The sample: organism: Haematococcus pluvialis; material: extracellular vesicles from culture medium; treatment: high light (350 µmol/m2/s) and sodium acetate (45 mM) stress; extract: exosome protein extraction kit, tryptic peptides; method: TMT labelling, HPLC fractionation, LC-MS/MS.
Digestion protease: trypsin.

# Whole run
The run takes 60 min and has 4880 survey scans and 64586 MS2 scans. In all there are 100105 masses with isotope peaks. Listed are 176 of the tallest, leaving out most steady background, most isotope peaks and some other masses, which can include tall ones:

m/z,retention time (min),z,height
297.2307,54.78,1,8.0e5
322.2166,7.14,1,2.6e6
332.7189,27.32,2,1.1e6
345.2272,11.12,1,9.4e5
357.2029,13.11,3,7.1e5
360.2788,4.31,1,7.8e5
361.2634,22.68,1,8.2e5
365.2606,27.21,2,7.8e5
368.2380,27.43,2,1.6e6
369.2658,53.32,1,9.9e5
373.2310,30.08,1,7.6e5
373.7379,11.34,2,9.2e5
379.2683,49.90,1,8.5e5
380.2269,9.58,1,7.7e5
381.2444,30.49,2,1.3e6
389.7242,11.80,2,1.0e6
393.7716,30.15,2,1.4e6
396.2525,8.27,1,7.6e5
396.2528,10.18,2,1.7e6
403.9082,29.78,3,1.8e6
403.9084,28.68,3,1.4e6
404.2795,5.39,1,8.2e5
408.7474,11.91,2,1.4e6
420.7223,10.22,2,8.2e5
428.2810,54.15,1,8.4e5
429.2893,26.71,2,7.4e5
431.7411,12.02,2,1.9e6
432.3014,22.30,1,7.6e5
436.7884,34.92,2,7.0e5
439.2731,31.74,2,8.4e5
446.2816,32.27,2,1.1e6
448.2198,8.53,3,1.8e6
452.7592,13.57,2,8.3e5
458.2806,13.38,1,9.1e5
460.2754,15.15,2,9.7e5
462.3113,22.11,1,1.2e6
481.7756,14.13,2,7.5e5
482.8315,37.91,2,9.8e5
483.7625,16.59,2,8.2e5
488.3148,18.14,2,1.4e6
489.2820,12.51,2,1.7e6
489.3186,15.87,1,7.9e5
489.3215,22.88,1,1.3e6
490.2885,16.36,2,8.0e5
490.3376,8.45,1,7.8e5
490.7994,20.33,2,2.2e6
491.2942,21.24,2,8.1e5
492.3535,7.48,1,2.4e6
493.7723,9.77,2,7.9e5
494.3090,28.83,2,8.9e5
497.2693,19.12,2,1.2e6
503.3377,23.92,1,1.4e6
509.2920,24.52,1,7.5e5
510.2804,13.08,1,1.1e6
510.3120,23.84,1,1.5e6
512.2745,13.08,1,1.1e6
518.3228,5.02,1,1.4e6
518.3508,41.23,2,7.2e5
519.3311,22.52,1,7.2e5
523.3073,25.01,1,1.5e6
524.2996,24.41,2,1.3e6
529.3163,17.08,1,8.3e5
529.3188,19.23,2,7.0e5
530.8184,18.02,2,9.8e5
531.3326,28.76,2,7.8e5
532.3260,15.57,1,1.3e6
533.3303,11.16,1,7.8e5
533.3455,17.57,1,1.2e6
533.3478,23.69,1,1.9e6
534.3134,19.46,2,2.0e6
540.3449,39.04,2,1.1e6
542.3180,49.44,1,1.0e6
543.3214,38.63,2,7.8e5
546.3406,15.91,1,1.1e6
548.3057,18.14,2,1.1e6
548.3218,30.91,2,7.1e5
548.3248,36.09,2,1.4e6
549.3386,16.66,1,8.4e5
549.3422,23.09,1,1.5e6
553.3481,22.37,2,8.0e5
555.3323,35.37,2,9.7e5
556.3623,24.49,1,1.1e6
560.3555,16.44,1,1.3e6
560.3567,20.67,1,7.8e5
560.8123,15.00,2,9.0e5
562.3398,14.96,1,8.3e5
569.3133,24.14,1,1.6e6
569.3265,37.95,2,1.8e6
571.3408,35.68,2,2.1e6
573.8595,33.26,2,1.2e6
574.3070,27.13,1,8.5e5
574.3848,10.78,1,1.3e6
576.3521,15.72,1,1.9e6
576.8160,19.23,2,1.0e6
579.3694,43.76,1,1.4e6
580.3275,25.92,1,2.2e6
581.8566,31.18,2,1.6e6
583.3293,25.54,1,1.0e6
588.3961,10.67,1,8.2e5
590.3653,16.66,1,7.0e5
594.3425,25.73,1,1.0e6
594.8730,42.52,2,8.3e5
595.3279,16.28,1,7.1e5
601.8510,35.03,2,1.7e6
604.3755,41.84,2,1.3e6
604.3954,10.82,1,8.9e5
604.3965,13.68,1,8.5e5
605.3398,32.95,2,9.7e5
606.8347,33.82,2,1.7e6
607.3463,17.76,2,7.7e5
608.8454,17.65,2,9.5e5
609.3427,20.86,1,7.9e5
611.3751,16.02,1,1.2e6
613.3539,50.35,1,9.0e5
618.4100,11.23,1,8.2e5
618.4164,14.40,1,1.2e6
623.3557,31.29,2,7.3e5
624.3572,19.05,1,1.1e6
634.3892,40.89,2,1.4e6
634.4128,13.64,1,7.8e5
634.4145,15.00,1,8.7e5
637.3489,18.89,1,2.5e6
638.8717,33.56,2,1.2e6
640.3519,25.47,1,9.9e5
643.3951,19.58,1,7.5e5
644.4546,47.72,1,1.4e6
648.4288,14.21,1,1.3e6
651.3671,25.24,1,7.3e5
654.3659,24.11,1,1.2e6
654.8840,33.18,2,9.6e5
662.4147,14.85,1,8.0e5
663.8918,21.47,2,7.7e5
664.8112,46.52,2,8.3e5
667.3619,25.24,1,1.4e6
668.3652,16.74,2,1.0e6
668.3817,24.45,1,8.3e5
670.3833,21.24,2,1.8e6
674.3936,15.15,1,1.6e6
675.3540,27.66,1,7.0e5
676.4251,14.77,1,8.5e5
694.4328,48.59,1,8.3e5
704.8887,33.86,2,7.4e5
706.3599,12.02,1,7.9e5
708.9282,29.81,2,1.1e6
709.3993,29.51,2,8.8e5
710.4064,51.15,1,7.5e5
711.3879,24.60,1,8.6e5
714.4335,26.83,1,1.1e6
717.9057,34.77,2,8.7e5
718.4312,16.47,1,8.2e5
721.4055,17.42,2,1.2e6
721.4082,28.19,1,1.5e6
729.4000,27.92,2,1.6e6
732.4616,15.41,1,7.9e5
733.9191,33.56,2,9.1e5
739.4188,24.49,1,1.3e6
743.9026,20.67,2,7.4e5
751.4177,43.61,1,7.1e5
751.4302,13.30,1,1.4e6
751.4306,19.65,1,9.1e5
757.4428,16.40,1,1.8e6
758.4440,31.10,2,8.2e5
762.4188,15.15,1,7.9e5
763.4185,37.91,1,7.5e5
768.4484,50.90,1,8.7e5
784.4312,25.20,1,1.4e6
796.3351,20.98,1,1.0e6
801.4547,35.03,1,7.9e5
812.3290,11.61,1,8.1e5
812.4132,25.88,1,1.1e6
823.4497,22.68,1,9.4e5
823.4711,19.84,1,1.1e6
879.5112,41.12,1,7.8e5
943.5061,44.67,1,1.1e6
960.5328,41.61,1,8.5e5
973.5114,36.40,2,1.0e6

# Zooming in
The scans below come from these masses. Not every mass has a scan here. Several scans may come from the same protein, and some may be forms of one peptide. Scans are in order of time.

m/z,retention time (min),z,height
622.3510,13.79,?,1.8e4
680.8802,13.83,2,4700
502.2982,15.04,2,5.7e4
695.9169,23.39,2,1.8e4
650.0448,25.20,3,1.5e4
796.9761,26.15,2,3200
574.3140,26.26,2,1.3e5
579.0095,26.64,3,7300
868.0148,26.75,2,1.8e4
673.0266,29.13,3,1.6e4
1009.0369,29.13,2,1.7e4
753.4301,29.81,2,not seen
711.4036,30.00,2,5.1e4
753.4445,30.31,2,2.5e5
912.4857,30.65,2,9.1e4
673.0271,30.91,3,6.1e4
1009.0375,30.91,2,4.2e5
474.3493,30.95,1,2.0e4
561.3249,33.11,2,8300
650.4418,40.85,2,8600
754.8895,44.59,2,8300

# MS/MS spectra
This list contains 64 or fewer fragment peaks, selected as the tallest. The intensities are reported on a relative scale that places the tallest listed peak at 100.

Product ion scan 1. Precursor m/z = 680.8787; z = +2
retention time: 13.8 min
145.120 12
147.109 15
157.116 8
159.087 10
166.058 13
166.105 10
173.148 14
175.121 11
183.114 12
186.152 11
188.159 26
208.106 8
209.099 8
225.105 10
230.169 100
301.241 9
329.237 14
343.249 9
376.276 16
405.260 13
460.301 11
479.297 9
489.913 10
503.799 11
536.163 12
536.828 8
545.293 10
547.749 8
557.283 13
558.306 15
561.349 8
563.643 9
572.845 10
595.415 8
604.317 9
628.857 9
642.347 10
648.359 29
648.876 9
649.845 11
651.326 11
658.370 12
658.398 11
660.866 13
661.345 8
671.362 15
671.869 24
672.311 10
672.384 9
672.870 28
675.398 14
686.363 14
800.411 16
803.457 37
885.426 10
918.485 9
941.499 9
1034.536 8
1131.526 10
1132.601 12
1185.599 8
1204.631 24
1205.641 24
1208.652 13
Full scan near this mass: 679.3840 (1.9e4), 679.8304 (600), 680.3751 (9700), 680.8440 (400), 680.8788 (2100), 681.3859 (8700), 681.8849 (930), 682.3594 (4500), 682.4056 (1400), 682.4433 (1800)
Fragment assignments: tag ion (230.169) | a1 (301.241) | b1 (329.237) | y1 (376.276) | b3 (558.306) | y3 (561.349) | y4-NH3 (658.370) | prec-H2O++ (671.869) | y4 (675.398) | b4 (686.363) | b5 (800.411) | y5 (803.457) | y6 (918.485)
Putative peptide: [+229.1629]-VNDQNANK[+229.1629]
Match probability: 99%
Alternatives: none in contention

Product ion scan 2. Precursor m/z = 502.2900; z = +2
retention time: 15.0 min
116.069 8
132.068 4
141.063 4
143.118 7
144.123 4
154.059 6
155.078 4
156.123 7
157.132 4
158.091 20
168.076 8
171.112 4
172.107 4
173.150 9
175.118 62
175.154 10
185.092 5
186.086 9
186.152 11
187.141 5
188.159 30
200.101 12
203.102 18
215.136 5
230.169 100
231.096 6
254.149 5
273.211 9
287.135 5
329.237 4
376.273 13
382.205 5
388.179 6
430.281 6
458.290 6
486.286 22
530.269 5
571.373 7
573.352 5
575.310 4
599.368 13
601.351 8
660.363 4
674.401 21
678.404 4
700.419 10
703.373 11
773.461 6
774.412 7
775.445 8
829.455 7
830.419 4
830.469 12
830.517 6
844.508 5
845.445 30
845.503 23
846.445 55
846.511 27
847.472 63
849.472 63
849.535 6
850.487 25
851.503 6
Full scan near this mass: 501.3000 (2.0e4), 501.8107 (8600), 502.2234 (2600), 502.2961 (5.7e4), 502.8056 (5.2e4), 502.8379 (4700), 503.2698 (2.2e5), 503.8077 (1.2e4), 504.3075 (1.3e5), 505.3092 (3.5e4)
Fragment assignments: y1-NH3 (158.091) | y1 (175.118) | tag ion (230.169) | a1 (273.211) | y2-NH3 (287.135) | y3-NH3 (388.179) | a3 (458.290) | b3 (486.286) | a4 (571.373) | y5 (575.310) | b4 (599.368) | b5 (700.419) | y6 (703.373) | b6 (829.455)
Putative peptide: [+229.1629]-AQGLTER
Match probability: 85%
Alternatives: anything else (15%)

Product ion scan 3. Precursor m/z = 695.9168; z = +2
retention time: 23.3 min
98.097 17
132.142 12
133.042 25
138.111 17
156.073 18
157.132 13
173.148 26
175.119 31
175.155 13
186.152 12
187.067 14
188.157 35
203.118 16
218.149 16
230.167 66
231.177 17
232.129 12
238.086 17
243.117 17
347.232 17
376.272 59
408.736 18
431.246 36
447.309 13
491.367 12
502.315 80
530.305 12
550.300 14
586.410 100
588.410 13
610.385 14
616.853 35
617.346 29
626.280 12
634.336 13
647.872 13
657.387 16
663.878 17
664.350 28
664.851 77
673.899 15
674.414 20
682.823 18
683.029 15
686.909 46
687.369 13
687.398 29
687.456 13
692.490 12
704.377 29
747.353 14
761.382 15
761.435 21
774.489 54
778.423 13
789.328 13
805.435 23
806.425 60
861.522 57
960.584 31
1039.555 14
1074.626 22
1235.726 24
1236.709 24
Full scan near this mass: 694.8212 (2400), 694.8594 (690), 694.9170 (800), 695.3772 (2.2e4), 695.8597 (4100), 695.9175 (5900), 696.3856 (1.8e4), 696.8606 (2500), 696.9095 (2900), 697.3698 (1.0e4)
Fragment assignments: tag ion (230.167) | y1 (376.272) | b2 (431.246) | a3 (502.315) | b3 (530.305) | y3 (586.410) | b4 (617.346) | prec-H2O++ (686.909) | prec-NH3++ (687.398) | y4 (687.456) | b5 (704.377) | y5 (774.489) | b6 (805.435) | y6 (861.522) | y7 (960.584) | y8 (1074.626)
Putative peptide: [+229.1629]-SNVSSTPLK[+229.1629]
Match probability: 99%
Alternatives: none in contention

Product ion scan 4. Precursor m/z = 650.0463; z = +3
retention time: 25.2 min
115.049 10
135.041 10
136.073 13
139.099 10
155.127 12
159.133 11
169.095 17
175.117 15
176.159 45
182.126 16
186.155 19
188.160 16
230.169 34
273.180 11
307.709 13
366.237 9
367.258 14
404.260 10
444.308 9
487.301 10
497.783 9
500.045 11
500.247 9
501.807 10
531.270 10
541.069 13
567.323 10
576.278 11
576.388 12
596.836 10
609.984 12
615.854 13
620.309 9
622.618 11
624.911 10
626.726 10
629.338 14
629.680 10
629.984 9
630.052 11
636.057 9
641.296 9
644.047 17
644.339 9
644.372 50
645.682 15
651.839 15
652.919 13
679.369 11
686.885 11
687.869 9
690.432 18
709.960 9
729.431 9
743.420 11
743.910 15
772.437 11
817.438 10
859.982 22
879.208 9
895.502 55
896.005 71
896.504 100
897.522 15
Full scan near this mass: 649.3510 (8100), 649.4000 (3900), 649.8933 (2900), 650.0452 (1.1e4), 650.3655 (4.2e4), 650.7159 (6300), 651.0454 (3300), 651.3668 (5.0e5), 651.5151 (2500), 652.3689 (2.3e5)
Fragment assignments: tag ion (230.169) | b3 (531.270) | y3 (576.388) | prec-H2O+++ (644.047) | b4 (644.339) | prec-NH3+++ (644.372) | b8++ (686.885) | y4 (690.432) | b9++ (743.420)
Putative peptide: [+229.1629]-EGDLK[+229.1629]QENISK[+229.1629]
Match probability: 90%
Alternatives: none in contention

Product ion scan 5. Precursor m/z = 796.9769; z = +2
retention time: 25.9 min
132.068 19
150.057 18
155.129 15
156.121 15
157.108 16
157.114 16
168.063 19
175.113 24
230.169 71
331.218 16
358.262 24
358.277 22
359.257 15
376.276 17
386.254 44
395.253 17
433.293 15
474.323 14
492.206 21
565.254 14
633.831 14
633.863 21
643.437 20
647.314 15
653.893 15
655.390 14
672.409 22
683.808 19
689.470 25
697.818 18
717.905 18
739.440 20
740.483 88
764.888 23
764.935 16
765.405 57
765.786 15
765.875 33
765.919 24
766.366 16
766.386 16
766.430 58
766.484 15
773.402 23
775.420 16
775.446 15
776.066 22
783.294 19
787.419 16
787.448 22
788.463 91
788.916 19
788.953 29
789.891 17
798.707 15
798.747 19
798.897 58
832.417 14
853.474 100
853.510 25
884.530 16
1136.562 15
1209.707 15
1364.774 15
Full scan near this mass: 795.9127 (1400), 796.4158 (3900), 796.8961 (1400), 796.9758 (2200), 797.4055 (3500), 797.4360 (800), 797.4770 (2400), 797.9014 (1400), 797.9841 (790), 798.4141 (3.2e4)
Fragment assignments: tag ion (230.169) | a2 (358.262) | y1 (376.276) | b2 (386.254) | y2 (433.293) | y4 (643.437) | y10++ (653.893) | b5 (739.440) | y5 (740.483) | prec-NH3++ (788.463) | b6 (853.474)
Putative peptide: [+229.1629]-GVPQQNPPLGK[+229.1629]
Match probability: 99%
Alternatives: none in contention

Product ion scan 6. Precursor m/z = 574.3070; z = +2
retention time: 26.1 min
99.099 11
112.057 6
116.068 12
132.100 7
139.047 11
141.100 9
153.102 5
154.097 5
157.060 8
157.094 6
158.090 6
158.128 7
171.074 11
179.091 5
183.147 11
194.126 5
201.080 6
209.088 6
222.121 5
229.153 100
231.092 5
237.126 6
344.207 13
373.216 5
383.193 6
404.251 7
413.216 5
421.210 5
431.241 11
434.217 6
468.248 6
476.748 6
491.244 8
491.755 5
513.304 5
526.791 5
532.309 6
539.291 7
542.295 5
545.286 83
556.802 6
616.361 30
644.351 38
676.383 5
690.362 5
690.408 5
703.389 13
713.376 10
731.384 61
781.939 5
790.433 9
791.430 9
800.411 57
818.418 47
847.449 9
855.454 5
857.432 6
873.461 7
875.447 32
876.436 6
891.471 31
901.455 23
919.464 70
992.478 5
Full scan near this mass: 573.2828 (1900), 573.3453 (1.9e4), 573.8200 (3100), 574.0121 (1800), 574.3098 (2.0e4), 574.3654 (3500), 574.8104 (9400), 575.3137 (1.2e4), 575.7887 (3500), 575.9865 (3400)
Fragment assignments: y1 (132.100) | y2 (229.153) | b1 (344.207) | b2 (431.241) | b3 (545.286) | a4 (616.361) | b4 (644.351) | a5 (703.389) | b5-H2O (713.376) | b5 (731.384) | b6-H2O (800.411) | b6 (818.418) | a7 (891.471) | b7-H2O (901.455) | b7 (919.464)
Putative peptide: [+229.1629]-NSNVSSTPL
Match probability: 99%
Alternatives: none in contention

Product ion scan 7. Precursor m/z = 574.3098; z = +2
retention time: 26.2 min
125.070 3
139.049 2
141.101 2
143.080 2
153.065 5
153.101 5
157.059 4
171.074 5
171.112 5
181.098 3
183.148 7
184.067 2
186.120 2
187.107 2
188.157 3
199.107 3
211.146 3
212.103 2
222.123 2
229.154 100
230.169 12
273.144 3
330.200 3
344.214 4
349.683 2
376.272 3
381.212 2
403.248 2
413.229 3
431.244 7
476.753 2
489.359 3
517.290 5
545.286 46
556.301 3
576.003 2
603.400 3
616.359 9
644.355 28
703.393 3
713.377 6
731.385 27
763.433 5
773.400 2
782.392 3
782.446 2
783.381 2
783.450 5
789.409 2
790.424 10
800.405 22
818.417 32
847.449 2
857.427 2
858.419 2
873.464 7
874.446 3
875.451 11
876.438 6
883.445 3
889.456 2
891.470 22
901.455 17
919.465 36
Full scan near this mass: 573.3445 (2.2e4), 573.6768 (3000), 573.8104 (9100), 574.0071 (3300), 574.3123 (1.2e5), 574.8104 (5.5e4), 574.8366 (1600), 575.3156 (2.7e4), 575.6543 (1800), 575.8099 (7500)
The same precursor as scan 6 and at about the same time. Recurring here: that scan's b1, b2, b3, b4, b5, b6, b7 and y2.
Fragment assignments: int TP-CO (171.112) | int TP-H2O (181.098) | int VS (187.107) | int TP (199.107) | y2 (229.154) | tag ion (230.169) | y3 (330.200) | b1 (344.214) | a2 (403.248) | b2-H2O (413.229) | b2 (431.244) | a3 (517.290) | b3 (545.286) | a4 (616.359) | b4 (644.355) | a5 (703.393) | b5-H2O (713.377) | b5 (731.385) | a6 (790.424) | b6-H2O (800.405) | b6 (818.417) | a7 (891.470) | b7-H2O (901.455) | b7 (919.465)
Putative peptide: [+229.1629]-NSNVSSTPL
Match probability: 99%
Alternatives: none in contention

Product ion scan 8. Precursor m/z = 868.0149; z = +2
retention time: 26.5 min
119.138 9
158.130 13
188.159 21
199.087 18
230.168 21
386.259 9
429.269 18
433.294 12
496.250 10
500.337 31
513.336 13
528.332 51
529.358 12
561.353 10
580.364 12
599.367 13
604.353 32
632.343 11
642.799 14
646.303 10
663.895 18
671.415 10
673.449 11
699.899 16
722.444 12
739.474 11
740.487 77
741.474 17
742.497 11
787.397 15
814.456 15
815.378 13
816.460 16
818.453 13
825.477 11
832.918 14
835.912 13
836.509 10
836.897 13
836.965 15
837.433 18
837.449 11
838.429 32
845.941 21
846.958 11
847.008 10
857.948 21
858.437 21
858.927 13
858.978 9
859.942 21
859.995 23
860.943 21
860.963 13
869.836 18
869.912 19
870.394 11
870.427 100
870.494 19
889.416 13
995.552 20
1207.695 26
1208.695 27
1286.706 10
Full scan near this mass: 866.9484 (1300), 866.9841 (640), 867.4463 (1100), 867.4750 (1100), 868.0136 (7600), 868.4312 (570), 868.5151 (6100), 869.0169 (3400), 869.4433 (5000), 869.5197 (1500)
Compared with scan 5, this peptide measures about 142.08 Da heavier. The peaks in common include that scan's y2 and y5. Shifted by that mass: scan 5's b2 to 528.332 (b4 here), b6 to 995.552 (b8 here).
Fragment assignments: tag ion (230.168) | b3 (429.269) | y2 (433.294) | a4 (500.337) | b4 (528.332) | y3-NH3 (529.358) | y9++ (604.353) | y5 (740.487) | b8 (995.552) | y9 (1207.695) | y9 13C (1208.695)
Putative peptide: [+229.1629]-AAGVPQQNPPLGK[+229.1629]
Match probability: 90%
Alternatives: none in contention

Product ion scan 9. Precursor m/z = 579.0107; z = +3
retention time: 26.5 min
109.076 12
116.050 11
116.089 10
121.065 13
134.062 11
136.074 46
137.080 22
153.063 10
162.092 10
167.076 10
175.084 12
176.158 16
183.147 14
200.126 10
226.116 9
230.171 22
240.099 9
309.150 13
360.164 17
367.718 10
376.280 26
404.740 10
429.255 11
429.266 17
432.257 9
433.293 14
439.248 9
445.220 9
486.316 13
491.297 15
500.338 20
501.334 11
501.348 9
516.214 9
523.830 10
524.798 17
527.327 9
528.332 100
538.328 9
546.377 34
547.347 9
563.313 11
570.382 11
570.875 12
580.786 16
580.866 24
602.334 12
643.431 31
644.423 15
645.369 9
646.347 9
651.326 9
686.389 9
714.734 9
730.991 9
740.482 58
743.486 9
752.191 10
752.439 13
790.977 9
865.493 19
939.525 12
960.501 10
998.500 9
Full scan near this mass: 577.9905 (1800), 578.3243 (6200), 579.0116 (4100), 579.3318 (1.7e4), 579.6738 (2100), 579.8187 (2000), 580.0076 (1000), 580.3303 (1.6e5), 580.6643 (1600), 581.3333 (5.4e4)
The same neutral mass as scan 8, in a different charge state and at about the same time. Shared peaks include that scan's b3, b4, y2 and y5.
Fragment assignments: tag ion (230.171) | y1 (376.280) | b3 (429.266) | y2 (433.293) | a4 (500.338) | b4 (528.332) | y3 (546.377) | y4 (643.431) | y10-NH3++ (645.369) | y5 (740.482)
Putative peptide: [+229.1629]-AAGVPQQNPPLGK[+229.1629]
Match probability: 99%
Alternatives: none in contention

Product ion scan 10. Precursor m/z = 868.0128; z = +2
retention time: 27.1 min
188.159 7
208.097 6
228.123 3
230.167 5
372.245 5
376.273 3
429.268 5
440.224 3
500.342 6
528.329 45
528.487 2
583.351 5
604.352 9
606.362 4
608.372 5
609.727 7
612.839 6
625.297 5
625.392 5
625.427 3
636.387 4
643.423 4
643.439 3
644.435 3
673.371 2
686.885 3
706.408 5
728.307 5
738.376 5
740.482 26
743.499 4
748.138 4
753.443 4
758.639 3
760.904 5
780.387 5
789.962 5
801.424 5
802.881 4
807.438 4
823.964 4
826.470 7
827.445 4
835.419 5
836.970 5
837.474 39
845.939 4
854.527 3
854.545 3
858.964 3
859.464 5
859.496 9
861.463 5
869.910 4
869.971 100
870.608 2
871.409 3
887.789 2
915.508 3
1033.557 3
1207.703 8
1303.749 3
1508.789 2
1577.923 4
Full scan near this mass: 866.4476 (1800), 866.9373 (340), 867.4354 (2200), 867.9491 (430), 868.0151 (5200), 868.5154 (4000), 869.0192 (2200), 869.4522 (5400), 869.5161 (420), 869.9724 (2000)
Same neutral mass as scan 9, at another charge. The peaks in common include that scan's b3, b4, y1, y4 and y5.
Fragment assignments: b2 (372.245) | y1 (376.273) | b3 (429.268) | a4 (500.342) | b4 (528.329) | y9++ (604.352) | b5 (625.392) | y4 (643.439) | y5 (740.482) | b6 (753.443) | y6 (854.527) | prec-NH3++ (859.496) | y9 (1207.703)
Putative peptide: [+229.1629]-AAGVPQQNPPLGK[+229.1629]
Match probability: 99%
Alternatives: none in contention

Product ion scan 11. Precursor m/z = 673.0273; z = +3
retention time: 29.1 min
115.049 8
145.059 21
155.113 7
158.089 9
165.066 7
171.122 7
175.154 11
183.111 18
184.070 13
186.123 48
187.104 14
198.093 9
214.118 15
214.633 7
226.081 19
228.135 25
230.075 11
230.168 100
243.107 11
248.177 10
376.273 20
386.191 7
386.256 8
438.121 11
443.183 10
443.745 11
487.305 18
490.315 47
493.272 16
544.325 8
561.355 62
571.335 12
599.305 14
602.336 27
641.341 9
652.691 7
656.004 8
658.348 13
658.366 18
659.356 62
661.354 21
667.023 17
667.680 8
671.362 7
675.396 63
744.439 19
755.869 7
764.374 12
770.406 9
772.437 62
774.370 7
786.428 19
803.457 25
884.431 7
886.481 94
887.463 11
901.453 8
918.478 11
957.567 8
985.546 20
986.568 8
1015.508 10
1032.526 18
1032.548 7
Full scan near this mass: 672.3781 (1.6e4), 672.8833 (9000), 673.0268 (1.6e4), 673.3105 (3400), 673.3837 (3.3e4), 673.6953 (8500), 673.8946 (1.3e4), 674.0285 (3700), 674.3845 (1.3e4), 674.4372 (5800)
Relative to scan 1, this peptide measures about 656.32 Da heavier. Recurring here: that scan's y1, y3, y4, y5 and y6. Moved by the same mass: scan 1's b1 to 985.546 (b8 here).
Fragment assignments: int NV-CO (186.123) | int NV (214.118) | int LN (228.135) | int ND (230.075) | tag ion (230.168) | int QN (243.107) | y1 (376.273) | int NVND (443.183) | b3 (487.305) | y2 (490.315) | y3-NH3 (544.325) | y3 (561.355) | b4 (602.336) | b5-H2O (641.341) | y4-NH3 (658.366) | b5 (659.356) | prec-H2O+++ (667.023) | y4 (675.396) | a6 (744.439) | b6 (772.437) | y5-NH3 (786.428) | y5 (803.457) | b7 (886.481) | y6-NH3 (901.453) | y6 (918.478) | b8 (985.546) | y7-NH3 (1015.508) | y7 (1032.526)
Putative peptide: [+229.1629]-GSLDGLNVNDQNANK[+229.1629]
Match probability: 99%
Alternatives: none in contention

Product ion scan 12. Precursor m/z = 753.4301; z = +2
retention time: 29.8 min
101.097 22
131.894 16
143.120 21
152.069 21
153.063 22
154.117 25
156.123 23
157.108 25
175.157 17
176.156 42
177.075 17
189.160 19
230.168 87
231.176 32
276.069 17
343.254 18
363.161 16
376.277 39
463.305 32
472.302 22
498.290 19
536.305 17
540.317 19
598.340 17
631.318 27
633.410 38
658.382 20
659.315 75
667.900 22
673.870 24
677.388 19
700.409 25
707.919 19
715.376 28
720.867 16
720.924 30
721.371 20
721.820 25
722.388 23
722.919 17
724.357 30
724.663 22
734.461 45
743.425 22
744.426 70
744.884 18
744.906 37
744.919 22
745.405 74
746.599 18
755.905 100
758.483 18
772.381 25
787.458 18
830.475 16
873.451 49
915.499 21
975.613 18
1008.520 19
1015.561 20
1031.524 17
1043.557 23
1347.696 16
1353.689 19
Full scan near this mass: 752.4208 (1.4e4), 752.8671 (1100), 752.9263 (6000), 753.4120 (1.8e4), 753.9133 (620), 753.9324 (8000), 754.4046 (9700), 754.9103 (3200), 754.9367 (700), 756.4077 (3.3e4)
Fragment assignments: tag ion (230.168) | y1 (376.277) | y2 (463.305) | y4 (633.410) | b4 (659.315) | y5 (734.461) | prec-H2O++ (744.426) | prec-NH3++ (744.919) | b6 (873.451) | y7 (975.613) | a8 (1015.561) | b8 (1043.557)
Putative peptide: [+229.1629]-N[+0.9840]GEQITGLSK[+229.1629]
Match probability: 95%
Alternatives: none in contention

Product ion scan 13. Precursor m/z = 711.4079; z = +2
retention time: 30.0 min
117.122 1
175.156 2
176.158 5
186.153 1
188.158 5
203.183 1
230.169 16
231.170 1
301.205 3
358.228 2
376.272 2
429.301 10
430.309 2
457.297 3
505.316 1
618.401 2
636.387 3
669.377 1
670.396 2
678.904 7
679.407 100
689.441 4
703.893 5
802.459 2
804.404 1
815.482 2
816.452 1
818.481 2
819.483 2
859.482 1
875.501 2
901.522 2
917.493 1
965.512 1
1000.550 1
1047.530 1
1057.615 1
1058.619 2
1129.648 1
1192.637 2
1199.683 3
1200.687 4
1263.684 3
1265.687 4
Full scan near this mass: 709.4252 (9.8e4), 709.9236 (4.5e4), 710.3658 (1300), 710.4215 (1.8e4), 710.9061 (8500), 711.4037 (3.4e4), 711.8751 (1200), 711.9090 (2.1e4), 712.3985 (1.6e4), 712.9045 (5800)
Fragment assignments: tag ion (230.169) | b1 (301.205) | b2 (358.228) | y1 (376.272) | a3 (429.301) | b3 (457.297) | y2 (505.316) | y3 (618.401) | b5-CH4SO (669.377) | prec-CH4SO++ (679.407) | y4 (689.441) | b6 (804.404) | y5 (818.481) | y6-CH4SO (901.522) | b7 (917.493) | y6 (965.512)
Putative peptide: [+229.1629]-AGVM[+15.9949]EALEK[+229.1629]
Match probability: 90%
Alternatives: none in contention

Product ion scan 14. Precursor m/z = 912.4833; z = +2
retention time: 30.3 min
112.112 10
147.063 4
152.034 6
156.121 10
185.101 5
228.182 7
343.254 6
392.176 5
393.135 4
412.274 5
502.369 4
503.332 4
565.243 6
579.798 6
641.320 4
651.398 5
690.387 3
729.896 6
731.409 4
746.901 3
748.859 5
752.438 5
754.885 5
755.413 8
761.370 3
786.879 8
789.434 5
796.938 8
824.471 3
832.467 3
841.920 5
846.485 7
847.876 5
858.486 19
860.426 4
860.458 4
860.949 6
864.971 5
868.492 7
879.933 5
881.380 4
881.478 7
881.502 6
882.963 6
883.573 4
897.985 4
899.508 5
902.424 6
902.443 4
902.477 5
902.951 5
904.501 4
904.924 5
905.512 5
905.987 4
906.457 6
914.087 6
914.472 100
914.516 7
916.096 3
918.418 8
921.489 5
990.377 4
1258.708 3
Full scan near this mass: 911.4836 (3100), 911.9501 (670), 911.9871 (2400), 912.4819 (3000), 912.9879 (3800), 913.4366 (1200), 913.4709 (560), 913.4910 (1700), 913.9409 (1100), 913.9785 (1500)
Fragment assignments: nothing assigned
Putative peptide: unassigned

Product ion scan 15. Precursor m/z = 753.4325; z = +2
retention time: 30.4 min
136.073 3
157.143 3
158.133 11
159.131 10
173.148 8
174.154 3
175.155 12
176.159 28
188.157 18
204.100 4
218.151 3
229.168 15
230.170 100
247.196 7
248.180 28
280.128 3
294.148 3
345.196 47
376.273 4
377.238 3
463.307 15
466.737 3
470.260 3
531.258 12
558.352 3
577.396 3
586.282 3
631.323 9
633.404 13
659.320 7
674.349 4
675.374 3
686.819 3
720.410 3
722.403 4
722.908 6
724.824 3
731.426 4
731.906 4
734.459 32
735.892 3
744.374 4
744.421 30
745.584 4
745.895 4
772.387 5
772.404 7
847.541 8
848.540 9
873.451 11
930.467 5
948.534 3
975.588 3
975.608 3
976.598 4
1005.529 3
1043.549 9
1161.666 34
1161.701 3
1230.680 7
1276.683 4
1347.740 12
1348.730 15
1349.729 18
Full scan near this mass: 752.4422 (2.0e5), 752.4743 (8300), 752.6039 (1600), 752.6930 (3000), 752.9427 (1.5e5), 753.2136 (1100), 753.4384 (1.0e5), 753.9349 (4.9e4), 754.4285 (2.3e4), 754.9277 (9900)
Same precursor as scan 12. The peaks in common include scan 12's b4, b6, b8, y1, y2, y4, y5 and y7.
Fragment assignments: tag ion (230.170) | b1 (345.196) | y1 (376.273) | y2 (463.307) | b3 (531.258) | a4 (631.323) | y4 (633.404) | b4 (659.320) | y5 (734.459) | prec-H2O++ (744.421) | b5 (772.404) | y6 (847.541) | y6 13C (848.540) | b6 (873.451) | b7 (930.467) | y7 (975.608) | b8 (1043.549) | y9 (1161.666)
Putative peptide: [+229.1629]-N[+0.9840]GEQITGLSK[+229.1629]
Match probability: 99%
Alternatives: none in contention

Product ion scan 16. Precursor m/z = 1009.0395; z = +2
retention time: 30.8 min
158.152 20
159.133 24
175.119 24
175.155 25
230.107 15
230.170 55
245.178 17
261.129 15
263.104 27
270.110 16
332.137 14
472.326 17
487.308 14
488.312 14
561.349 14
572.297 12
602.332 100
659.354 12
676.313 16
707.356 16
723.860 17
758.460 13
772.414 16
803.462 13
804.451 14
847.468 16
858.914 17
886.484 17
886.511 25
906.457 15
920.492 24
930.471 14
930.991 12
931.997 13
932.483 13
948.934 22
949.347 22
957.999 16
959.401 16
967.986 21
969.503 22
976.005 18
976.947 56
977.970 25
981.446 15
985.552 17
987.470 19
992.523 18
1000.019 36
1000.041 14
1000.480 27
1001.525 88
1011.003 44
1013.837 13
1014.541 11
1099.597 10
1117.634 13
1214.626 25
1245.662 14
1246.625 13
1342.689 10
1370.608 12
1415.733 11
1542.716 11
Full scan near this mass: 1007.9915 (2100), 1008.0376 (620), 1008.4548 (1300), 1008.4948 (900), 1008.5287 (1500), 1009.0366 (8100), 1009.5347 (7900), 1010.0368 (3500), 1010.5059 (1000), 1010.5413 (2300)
Same neutral mass as scan 11, at another charge, but 2 min later. Shared peaks include that scan's b3, b4, b5, b7, b8, y3 and y5.
Fragment assignments: tag ion (230.170) | b3 (487.308) | y3 (561.349) | b4 (602.332) | b5 (659.354) | y5 (803.462) | b7 (886.484) | b8 (985.552) | prec-H2O++ (1000.041) | b9 (1099.597) | b10 (1214.626) | y9 (1245.662) | b11 (1342.689) | y11 (1415.733)
Putative peptide: [+229.1629]-GSLDGLNVNDQNANK[+229.1629]
Match probability: 99%
Alternatives: none in contention

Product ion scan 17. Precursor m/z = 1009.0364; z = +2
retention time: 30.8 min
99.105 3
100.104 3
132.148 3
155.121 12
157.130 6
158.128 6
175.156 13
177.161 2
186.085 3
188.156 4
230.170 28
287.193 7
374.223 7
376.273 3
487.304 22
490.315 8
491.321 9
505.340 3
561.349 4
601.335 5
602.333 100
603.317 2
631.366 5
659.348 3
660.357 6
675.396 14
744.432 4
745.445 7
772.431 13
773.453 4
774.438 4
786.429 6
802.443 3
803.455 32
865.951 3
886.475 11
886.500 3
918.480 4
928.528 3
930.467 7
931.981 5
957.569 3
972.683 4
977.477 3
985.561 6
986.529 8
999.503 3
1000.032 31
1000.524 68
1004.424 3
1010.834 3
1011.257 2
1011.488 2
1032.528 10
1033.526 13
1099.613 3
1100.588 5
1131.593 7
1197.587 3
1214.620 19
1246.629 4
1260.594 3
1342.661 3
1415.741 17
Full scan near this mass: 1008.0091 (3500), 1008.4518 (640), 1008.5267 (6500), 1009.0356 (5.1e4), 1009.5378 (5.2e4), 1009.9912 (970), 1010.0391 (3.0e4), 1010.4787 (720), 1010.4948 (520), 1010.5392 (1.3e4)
The same neutral mass as scan 11, in a different charge state, but 2 min later. Shared peaks include that scan's b8, y1, y2, y3, y4, y5, y6 and y7.
Fragment assignments: int NA (186.085) | tag ion (230.170) | b1 (287.193) | b2 (374.223) | y1 (376.273) | b3 (487.304) | y2 (490.315) | y3 (561.349) | b4 (602.333) | b5 (659.348) | y4 (675.396) | b6 (772.431) | y5-NH3 (786.429) | y5 (803.455) | y14++ (865.951) | b7 (886.475) | y6 (918.480) | b8 (985.561) | prec-H2O++ (1000.032) | prec-NH3++ (1000.524) | y7 (1032.528) | y7 13C (1033.526) | b9 (1099.613) | y8 (1131.593) | b10-NH3 (1197.587) | b10 (1214.620) | b11 (1342.661) | y11 (1415.741)
Putative peptide: [+229.1629]-GSLDGLNVNDQNANK[+229.1629]
Match probability: 99%
Alternatives: none in contention

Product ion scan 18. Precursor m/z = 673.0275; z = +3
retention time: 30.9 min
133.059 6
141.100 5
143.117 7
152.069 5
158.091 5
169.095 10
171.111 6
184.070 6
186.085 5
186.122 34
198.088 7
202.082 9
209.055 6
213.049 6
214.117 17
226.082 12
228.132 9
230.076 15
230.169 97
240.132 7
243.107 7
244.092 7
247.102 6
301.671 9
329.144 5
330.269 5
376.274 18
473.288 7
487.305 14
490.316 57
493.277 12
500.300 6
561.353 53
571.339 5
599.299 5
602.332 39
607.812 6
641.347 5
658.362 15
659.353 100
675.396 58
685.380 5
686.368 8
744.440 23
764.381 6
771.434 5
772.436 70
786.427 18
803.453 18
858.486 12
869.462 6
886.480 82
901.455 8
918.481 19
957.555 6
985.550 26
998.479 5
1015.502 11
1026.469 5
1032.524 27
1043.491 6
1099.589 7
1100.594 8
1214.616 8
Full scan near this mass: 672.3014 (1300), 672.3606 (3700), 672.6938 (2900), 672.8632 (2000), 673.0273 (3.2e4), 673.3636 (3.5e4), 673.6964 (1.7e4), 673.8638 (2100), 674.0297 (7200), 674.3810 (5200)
The same precursor as scan 11, but 2 min later. Shared peaks include scan 11's b8, y1, y2, y3, y4, y5, y6 and y7.
Fragment assignments: int GL-CO (143.117) | int NA-CO (158.091) | int GL (171.111) | int NA (186.085) | int NV-CO (186.122) | int ND-CO (202.082) | int NV (214.117) | int LN (228.132) | int ND (230.076) | tag ion (230.169) | int QN (243.107) | int DQ (244.092) | int VND (329.144) | y1 (376.274) | y2-NH3 (473.288) | b3 (487.305) | y2 (490.316) | y3 (561.353) | b4 (602.332) | b5-H2O (641.347) | b5 (659.353) | y4 (675.396) | a6 (744.440) | b6 (772.436) | y5-NH3 (786.427) | y5 (803.453) | a7 (858.486) | b7 (886.480) | y6-NH3 (901.455) | y6 (918.481) | a8 (957.555) | b8 (985.550) | y7-NH3 (1015.502) | y7 (1032.524) | b9 (1099.589) | b9 13C (1100.594) | b10 (1214.616)
Putative peptide: [+229.1629]-GSLDGLNVNDQNANK[+229.1629]
Match probability: 99%
Alternatives: none in contention

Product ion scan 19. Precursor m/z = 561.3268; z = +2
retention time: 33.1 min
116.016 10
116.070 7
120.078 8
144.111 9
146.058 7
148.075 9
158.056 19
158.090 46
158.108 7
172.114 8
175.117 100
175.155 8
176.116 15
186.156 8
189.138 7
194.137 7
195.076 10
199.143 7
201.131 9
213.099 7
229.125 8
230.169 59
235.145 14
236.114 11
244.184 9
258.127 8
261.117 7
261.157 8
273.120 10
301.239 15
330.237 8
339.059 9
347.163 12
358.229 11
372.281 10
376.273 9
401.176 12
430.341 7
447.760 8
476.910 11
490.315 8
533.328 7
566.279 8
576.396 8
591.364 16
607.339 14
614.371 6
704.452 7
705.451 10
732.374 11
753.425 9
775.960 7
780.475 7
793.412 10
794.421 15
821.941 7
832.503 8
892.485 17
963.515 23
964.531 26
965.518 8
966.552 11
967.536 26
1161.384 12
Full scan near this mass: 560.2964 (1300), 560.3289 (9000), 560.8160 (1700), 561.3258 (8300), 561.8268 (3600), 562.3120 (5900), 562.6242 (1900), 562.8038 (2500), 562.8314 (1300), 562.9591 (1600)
Fragment assignments: y1-NH3 (158.090) | y1 (175.117) | tag ion (230.169) | a1 (301.239) | y3 (347.163) | y4-NH3 (401.176) | b3 (591.364) | b4 (704.452) | y7 (793.412) | b6 (832.503)
Putative peptide: [+229.1629]-VYVLAGDR
Match probability: 85%
Alternatives: anything else (15%)

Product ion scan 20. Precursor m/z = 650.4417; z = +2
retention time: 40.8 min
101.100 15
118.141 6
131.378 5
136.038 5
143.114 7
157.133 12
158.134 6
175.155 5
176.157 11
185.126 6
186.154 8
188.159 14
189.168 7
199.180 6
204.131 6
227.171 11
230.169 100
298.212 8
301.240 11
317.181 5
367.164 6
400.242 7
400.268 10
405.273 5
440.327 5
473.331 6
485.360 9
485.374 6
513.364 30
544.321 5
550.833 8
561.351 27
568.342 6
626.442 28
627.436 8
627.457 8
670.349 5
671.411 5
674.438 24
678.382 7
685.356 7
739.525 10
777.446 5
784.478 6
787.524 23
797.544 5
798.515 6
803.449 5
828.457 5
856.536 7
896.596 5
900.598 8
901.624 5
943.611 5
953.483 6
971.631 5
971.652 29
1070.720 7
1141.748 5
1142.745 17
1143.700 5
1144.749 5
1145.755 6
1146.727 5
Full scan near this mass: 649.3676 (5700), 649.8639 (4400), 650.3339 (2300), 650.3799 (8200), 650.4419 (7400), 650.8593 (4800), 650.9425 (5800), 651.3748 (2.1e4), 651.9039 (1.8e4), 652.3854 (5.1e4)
Fragment assignments: tag ion (230.169) | int AII (298.212) | a1 (301.240) | a3 (485.360) | b3 (513.364) | y3-NH3 (544.321) | y3 (561.351) | b4 (626.442) | y4 (674.438) | b5 (739.525) | y5 (787.524) | y6 (900.598) | y7 (971.652)
Putative peptide: [+229.1629]-VAIIIGQK[+229.1629]
Match probability: 98%
Alternatives: none in contention

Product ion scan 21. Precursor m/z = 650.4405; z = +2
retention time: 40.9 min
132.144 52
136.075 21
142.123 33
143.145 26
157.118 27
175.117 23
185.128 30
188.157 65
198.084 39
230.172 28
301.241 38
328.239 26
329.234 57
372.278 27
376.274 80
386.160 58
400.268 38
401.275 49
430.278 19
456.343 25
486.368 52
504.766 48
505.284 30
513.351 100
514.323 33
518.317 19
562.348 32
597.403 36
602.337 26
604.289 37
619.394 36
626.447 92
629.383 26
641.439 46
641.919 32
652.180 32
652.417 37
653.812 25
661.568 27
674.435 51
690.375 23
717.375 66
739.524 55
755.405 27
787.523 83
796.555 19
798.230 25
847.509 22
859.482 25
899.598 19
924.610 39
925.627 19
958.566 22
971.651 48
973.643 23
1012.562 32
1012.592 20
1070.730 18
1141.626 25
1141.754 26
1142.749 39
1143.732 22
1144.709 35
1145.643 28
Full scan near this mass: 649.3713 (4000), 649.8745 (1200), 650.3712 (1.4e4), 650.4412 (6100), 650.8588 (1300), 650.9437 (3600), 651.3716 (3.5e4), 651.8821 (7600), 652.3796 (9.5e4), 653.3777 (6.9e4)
Same precursor as scan 20 and at about the same time. Shared peaks include that scan's b3, b4, b5, y4, y5 and y7.
Fragment assignments: tag ion (230.172) | a1 (301.241) | b1 (329.234) | a2 (372.278) | y1 (376.274) | b3 (513.351) | b4 (626.447) | prec-H2O++ (641.439) | prec-NH3++ (641.919) | y4 (674.435) | b5 (739.524) | y5 (787.523) | b6 (796.555) | b7 (924.610) | y7 (971.651)
Putative peptide: [+229.1629]-VAIIIGQK[+229.1629]
Match probability: 98%
Alternatives: none in contention

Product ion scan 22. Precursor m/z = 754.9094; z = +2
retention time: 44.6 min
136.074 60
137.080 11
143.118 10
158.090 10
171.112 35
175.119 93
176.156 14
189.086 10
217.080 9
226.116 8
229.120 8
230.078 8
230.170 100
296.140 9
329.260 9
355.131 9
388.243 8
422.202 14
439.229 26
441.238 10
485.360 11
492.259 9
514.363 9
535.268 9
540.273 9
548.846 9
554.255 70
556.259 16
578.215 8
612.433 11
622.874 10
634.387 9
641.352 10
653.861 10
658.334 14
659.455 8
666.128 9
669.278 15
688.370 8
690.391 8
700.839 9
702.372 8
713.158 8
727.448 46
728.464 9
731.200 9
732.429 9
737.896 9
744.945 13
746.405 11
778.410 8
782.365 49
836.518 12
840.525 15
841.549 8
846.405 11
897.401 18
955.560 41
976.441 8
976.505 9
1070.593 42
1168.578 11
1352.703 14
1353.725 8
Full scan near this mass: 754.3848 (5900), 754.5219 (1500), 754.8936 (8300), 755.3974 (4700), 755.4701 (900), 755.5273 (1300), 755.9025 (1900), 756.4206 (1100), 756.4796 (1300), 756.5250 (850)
Fragment assignments: imm Y (136.074) | int GI-CO (143.118) | y1-NH3 (158.090) | int GI (171.112) | y1 (175.119) | int DT-CO (189.086) | int DT (217.080) | int DL (229.120) | tag ion (230.170) | y3-NH3 (422.202) | y3 (439.229) | a3 (485.360) | y4 (554.255) | b4 (612.433) | y5 (669.278) | b5 (727.448) | prec-NH3++ (746.405) | y6 (782.365) | b6 (840.525) | y7 (897.401) | b7 (955.560) | b8 (1070.593)
Putative peptide: [+229.1629]-IGIVDLN[+0.9840]DTYR
Match probability: 99%
Alternatives: none in contention

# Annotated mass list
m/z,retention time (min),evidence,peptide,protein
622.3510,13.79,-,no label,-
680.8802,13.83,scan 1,[+229.1629]-VNDQNANK[+229.1629],rps2
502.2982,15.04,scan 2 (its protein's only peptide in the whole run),[+229.1629]-AQGLTER,Hist_deacetyl domain-containing protein (A0A699ZZ92) (rests on one peptide)
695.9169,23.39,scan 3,[+229.1629]-SNVSSTPLK[+229.1629],rps2
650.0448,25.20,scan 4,[+229.1629]-EGDLK[+229.1629]QENISK[+229.1629],rps2
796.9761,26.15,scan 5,[+229.1629]-GVPQQNPPLGK[+229.1629],rps2
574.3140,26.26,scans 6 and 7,[+229.1629]-NSNVSSTPL,rps2
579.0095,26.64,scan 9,[+229.1629]-AAGVPQQNPPLGK[+229.1629],rps2
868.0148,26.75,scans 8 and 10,[+229.1629]-AAGVPQQNPPLGK[+229.1629],rps2
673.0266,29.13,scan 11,[+229.1629]-GSLDGLNVNDQNANK[+229.1629],rps2
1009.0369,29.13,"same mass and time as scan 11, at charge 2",[+229.1629]-GSLDGLNVNDQNANK[+229.1629],rps2
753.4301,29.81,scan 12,[+229.1629]-N[+0.9840]GEQITGLSK[+229.1629],rps2
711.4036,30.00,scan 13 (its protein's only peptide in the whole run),[+229.1629]-AGVM[+15.9949]EALEK[+229.1629],Uncharacterized protein (A0A699ZAF0) (rests on one peptide)
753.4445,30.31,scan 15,[+229.1629]-N[+0.9840]GEQITGLSK[+229.1629],rps2
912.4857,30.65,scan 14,no label,-
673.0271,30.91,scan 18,[+229.1629]-GSLDGLNVNDQNANK[+229.1629],rps2
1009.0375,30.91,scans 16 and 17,[+229.1629]-GSLDGLNVNDQNANK[+229.1629],rps2
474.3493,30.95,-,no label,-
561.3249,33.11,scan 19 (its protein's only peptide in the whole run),[+229.1629]-VYVLAGDR,DNA-directed RNA polymerase (A0A699ZUG1) (rests on one peptide)
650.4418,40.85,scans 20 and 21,[+229.1629]-VAIIIGQK[+229.1629],rps2
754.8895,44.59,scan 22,[+229.1629]-IGIVDLN[+0.9840]DTYR,rps2

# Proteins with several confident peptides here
- Scans 1, 3, 4, 5, 6, 7, 8, 9, 10, 11, 12, 15, 16, 17, 18, 20, 21 and 22: 10 peptides of Small ribosomal subunit protein uS2c (rps2, A0A0S2IDP1, Haematococcus lacustris). These scans cover residues 342-352, 633-643, 753-765, 920-929, 1074-1088, 1128-1137 and 1398-1405 of its 1477 residues.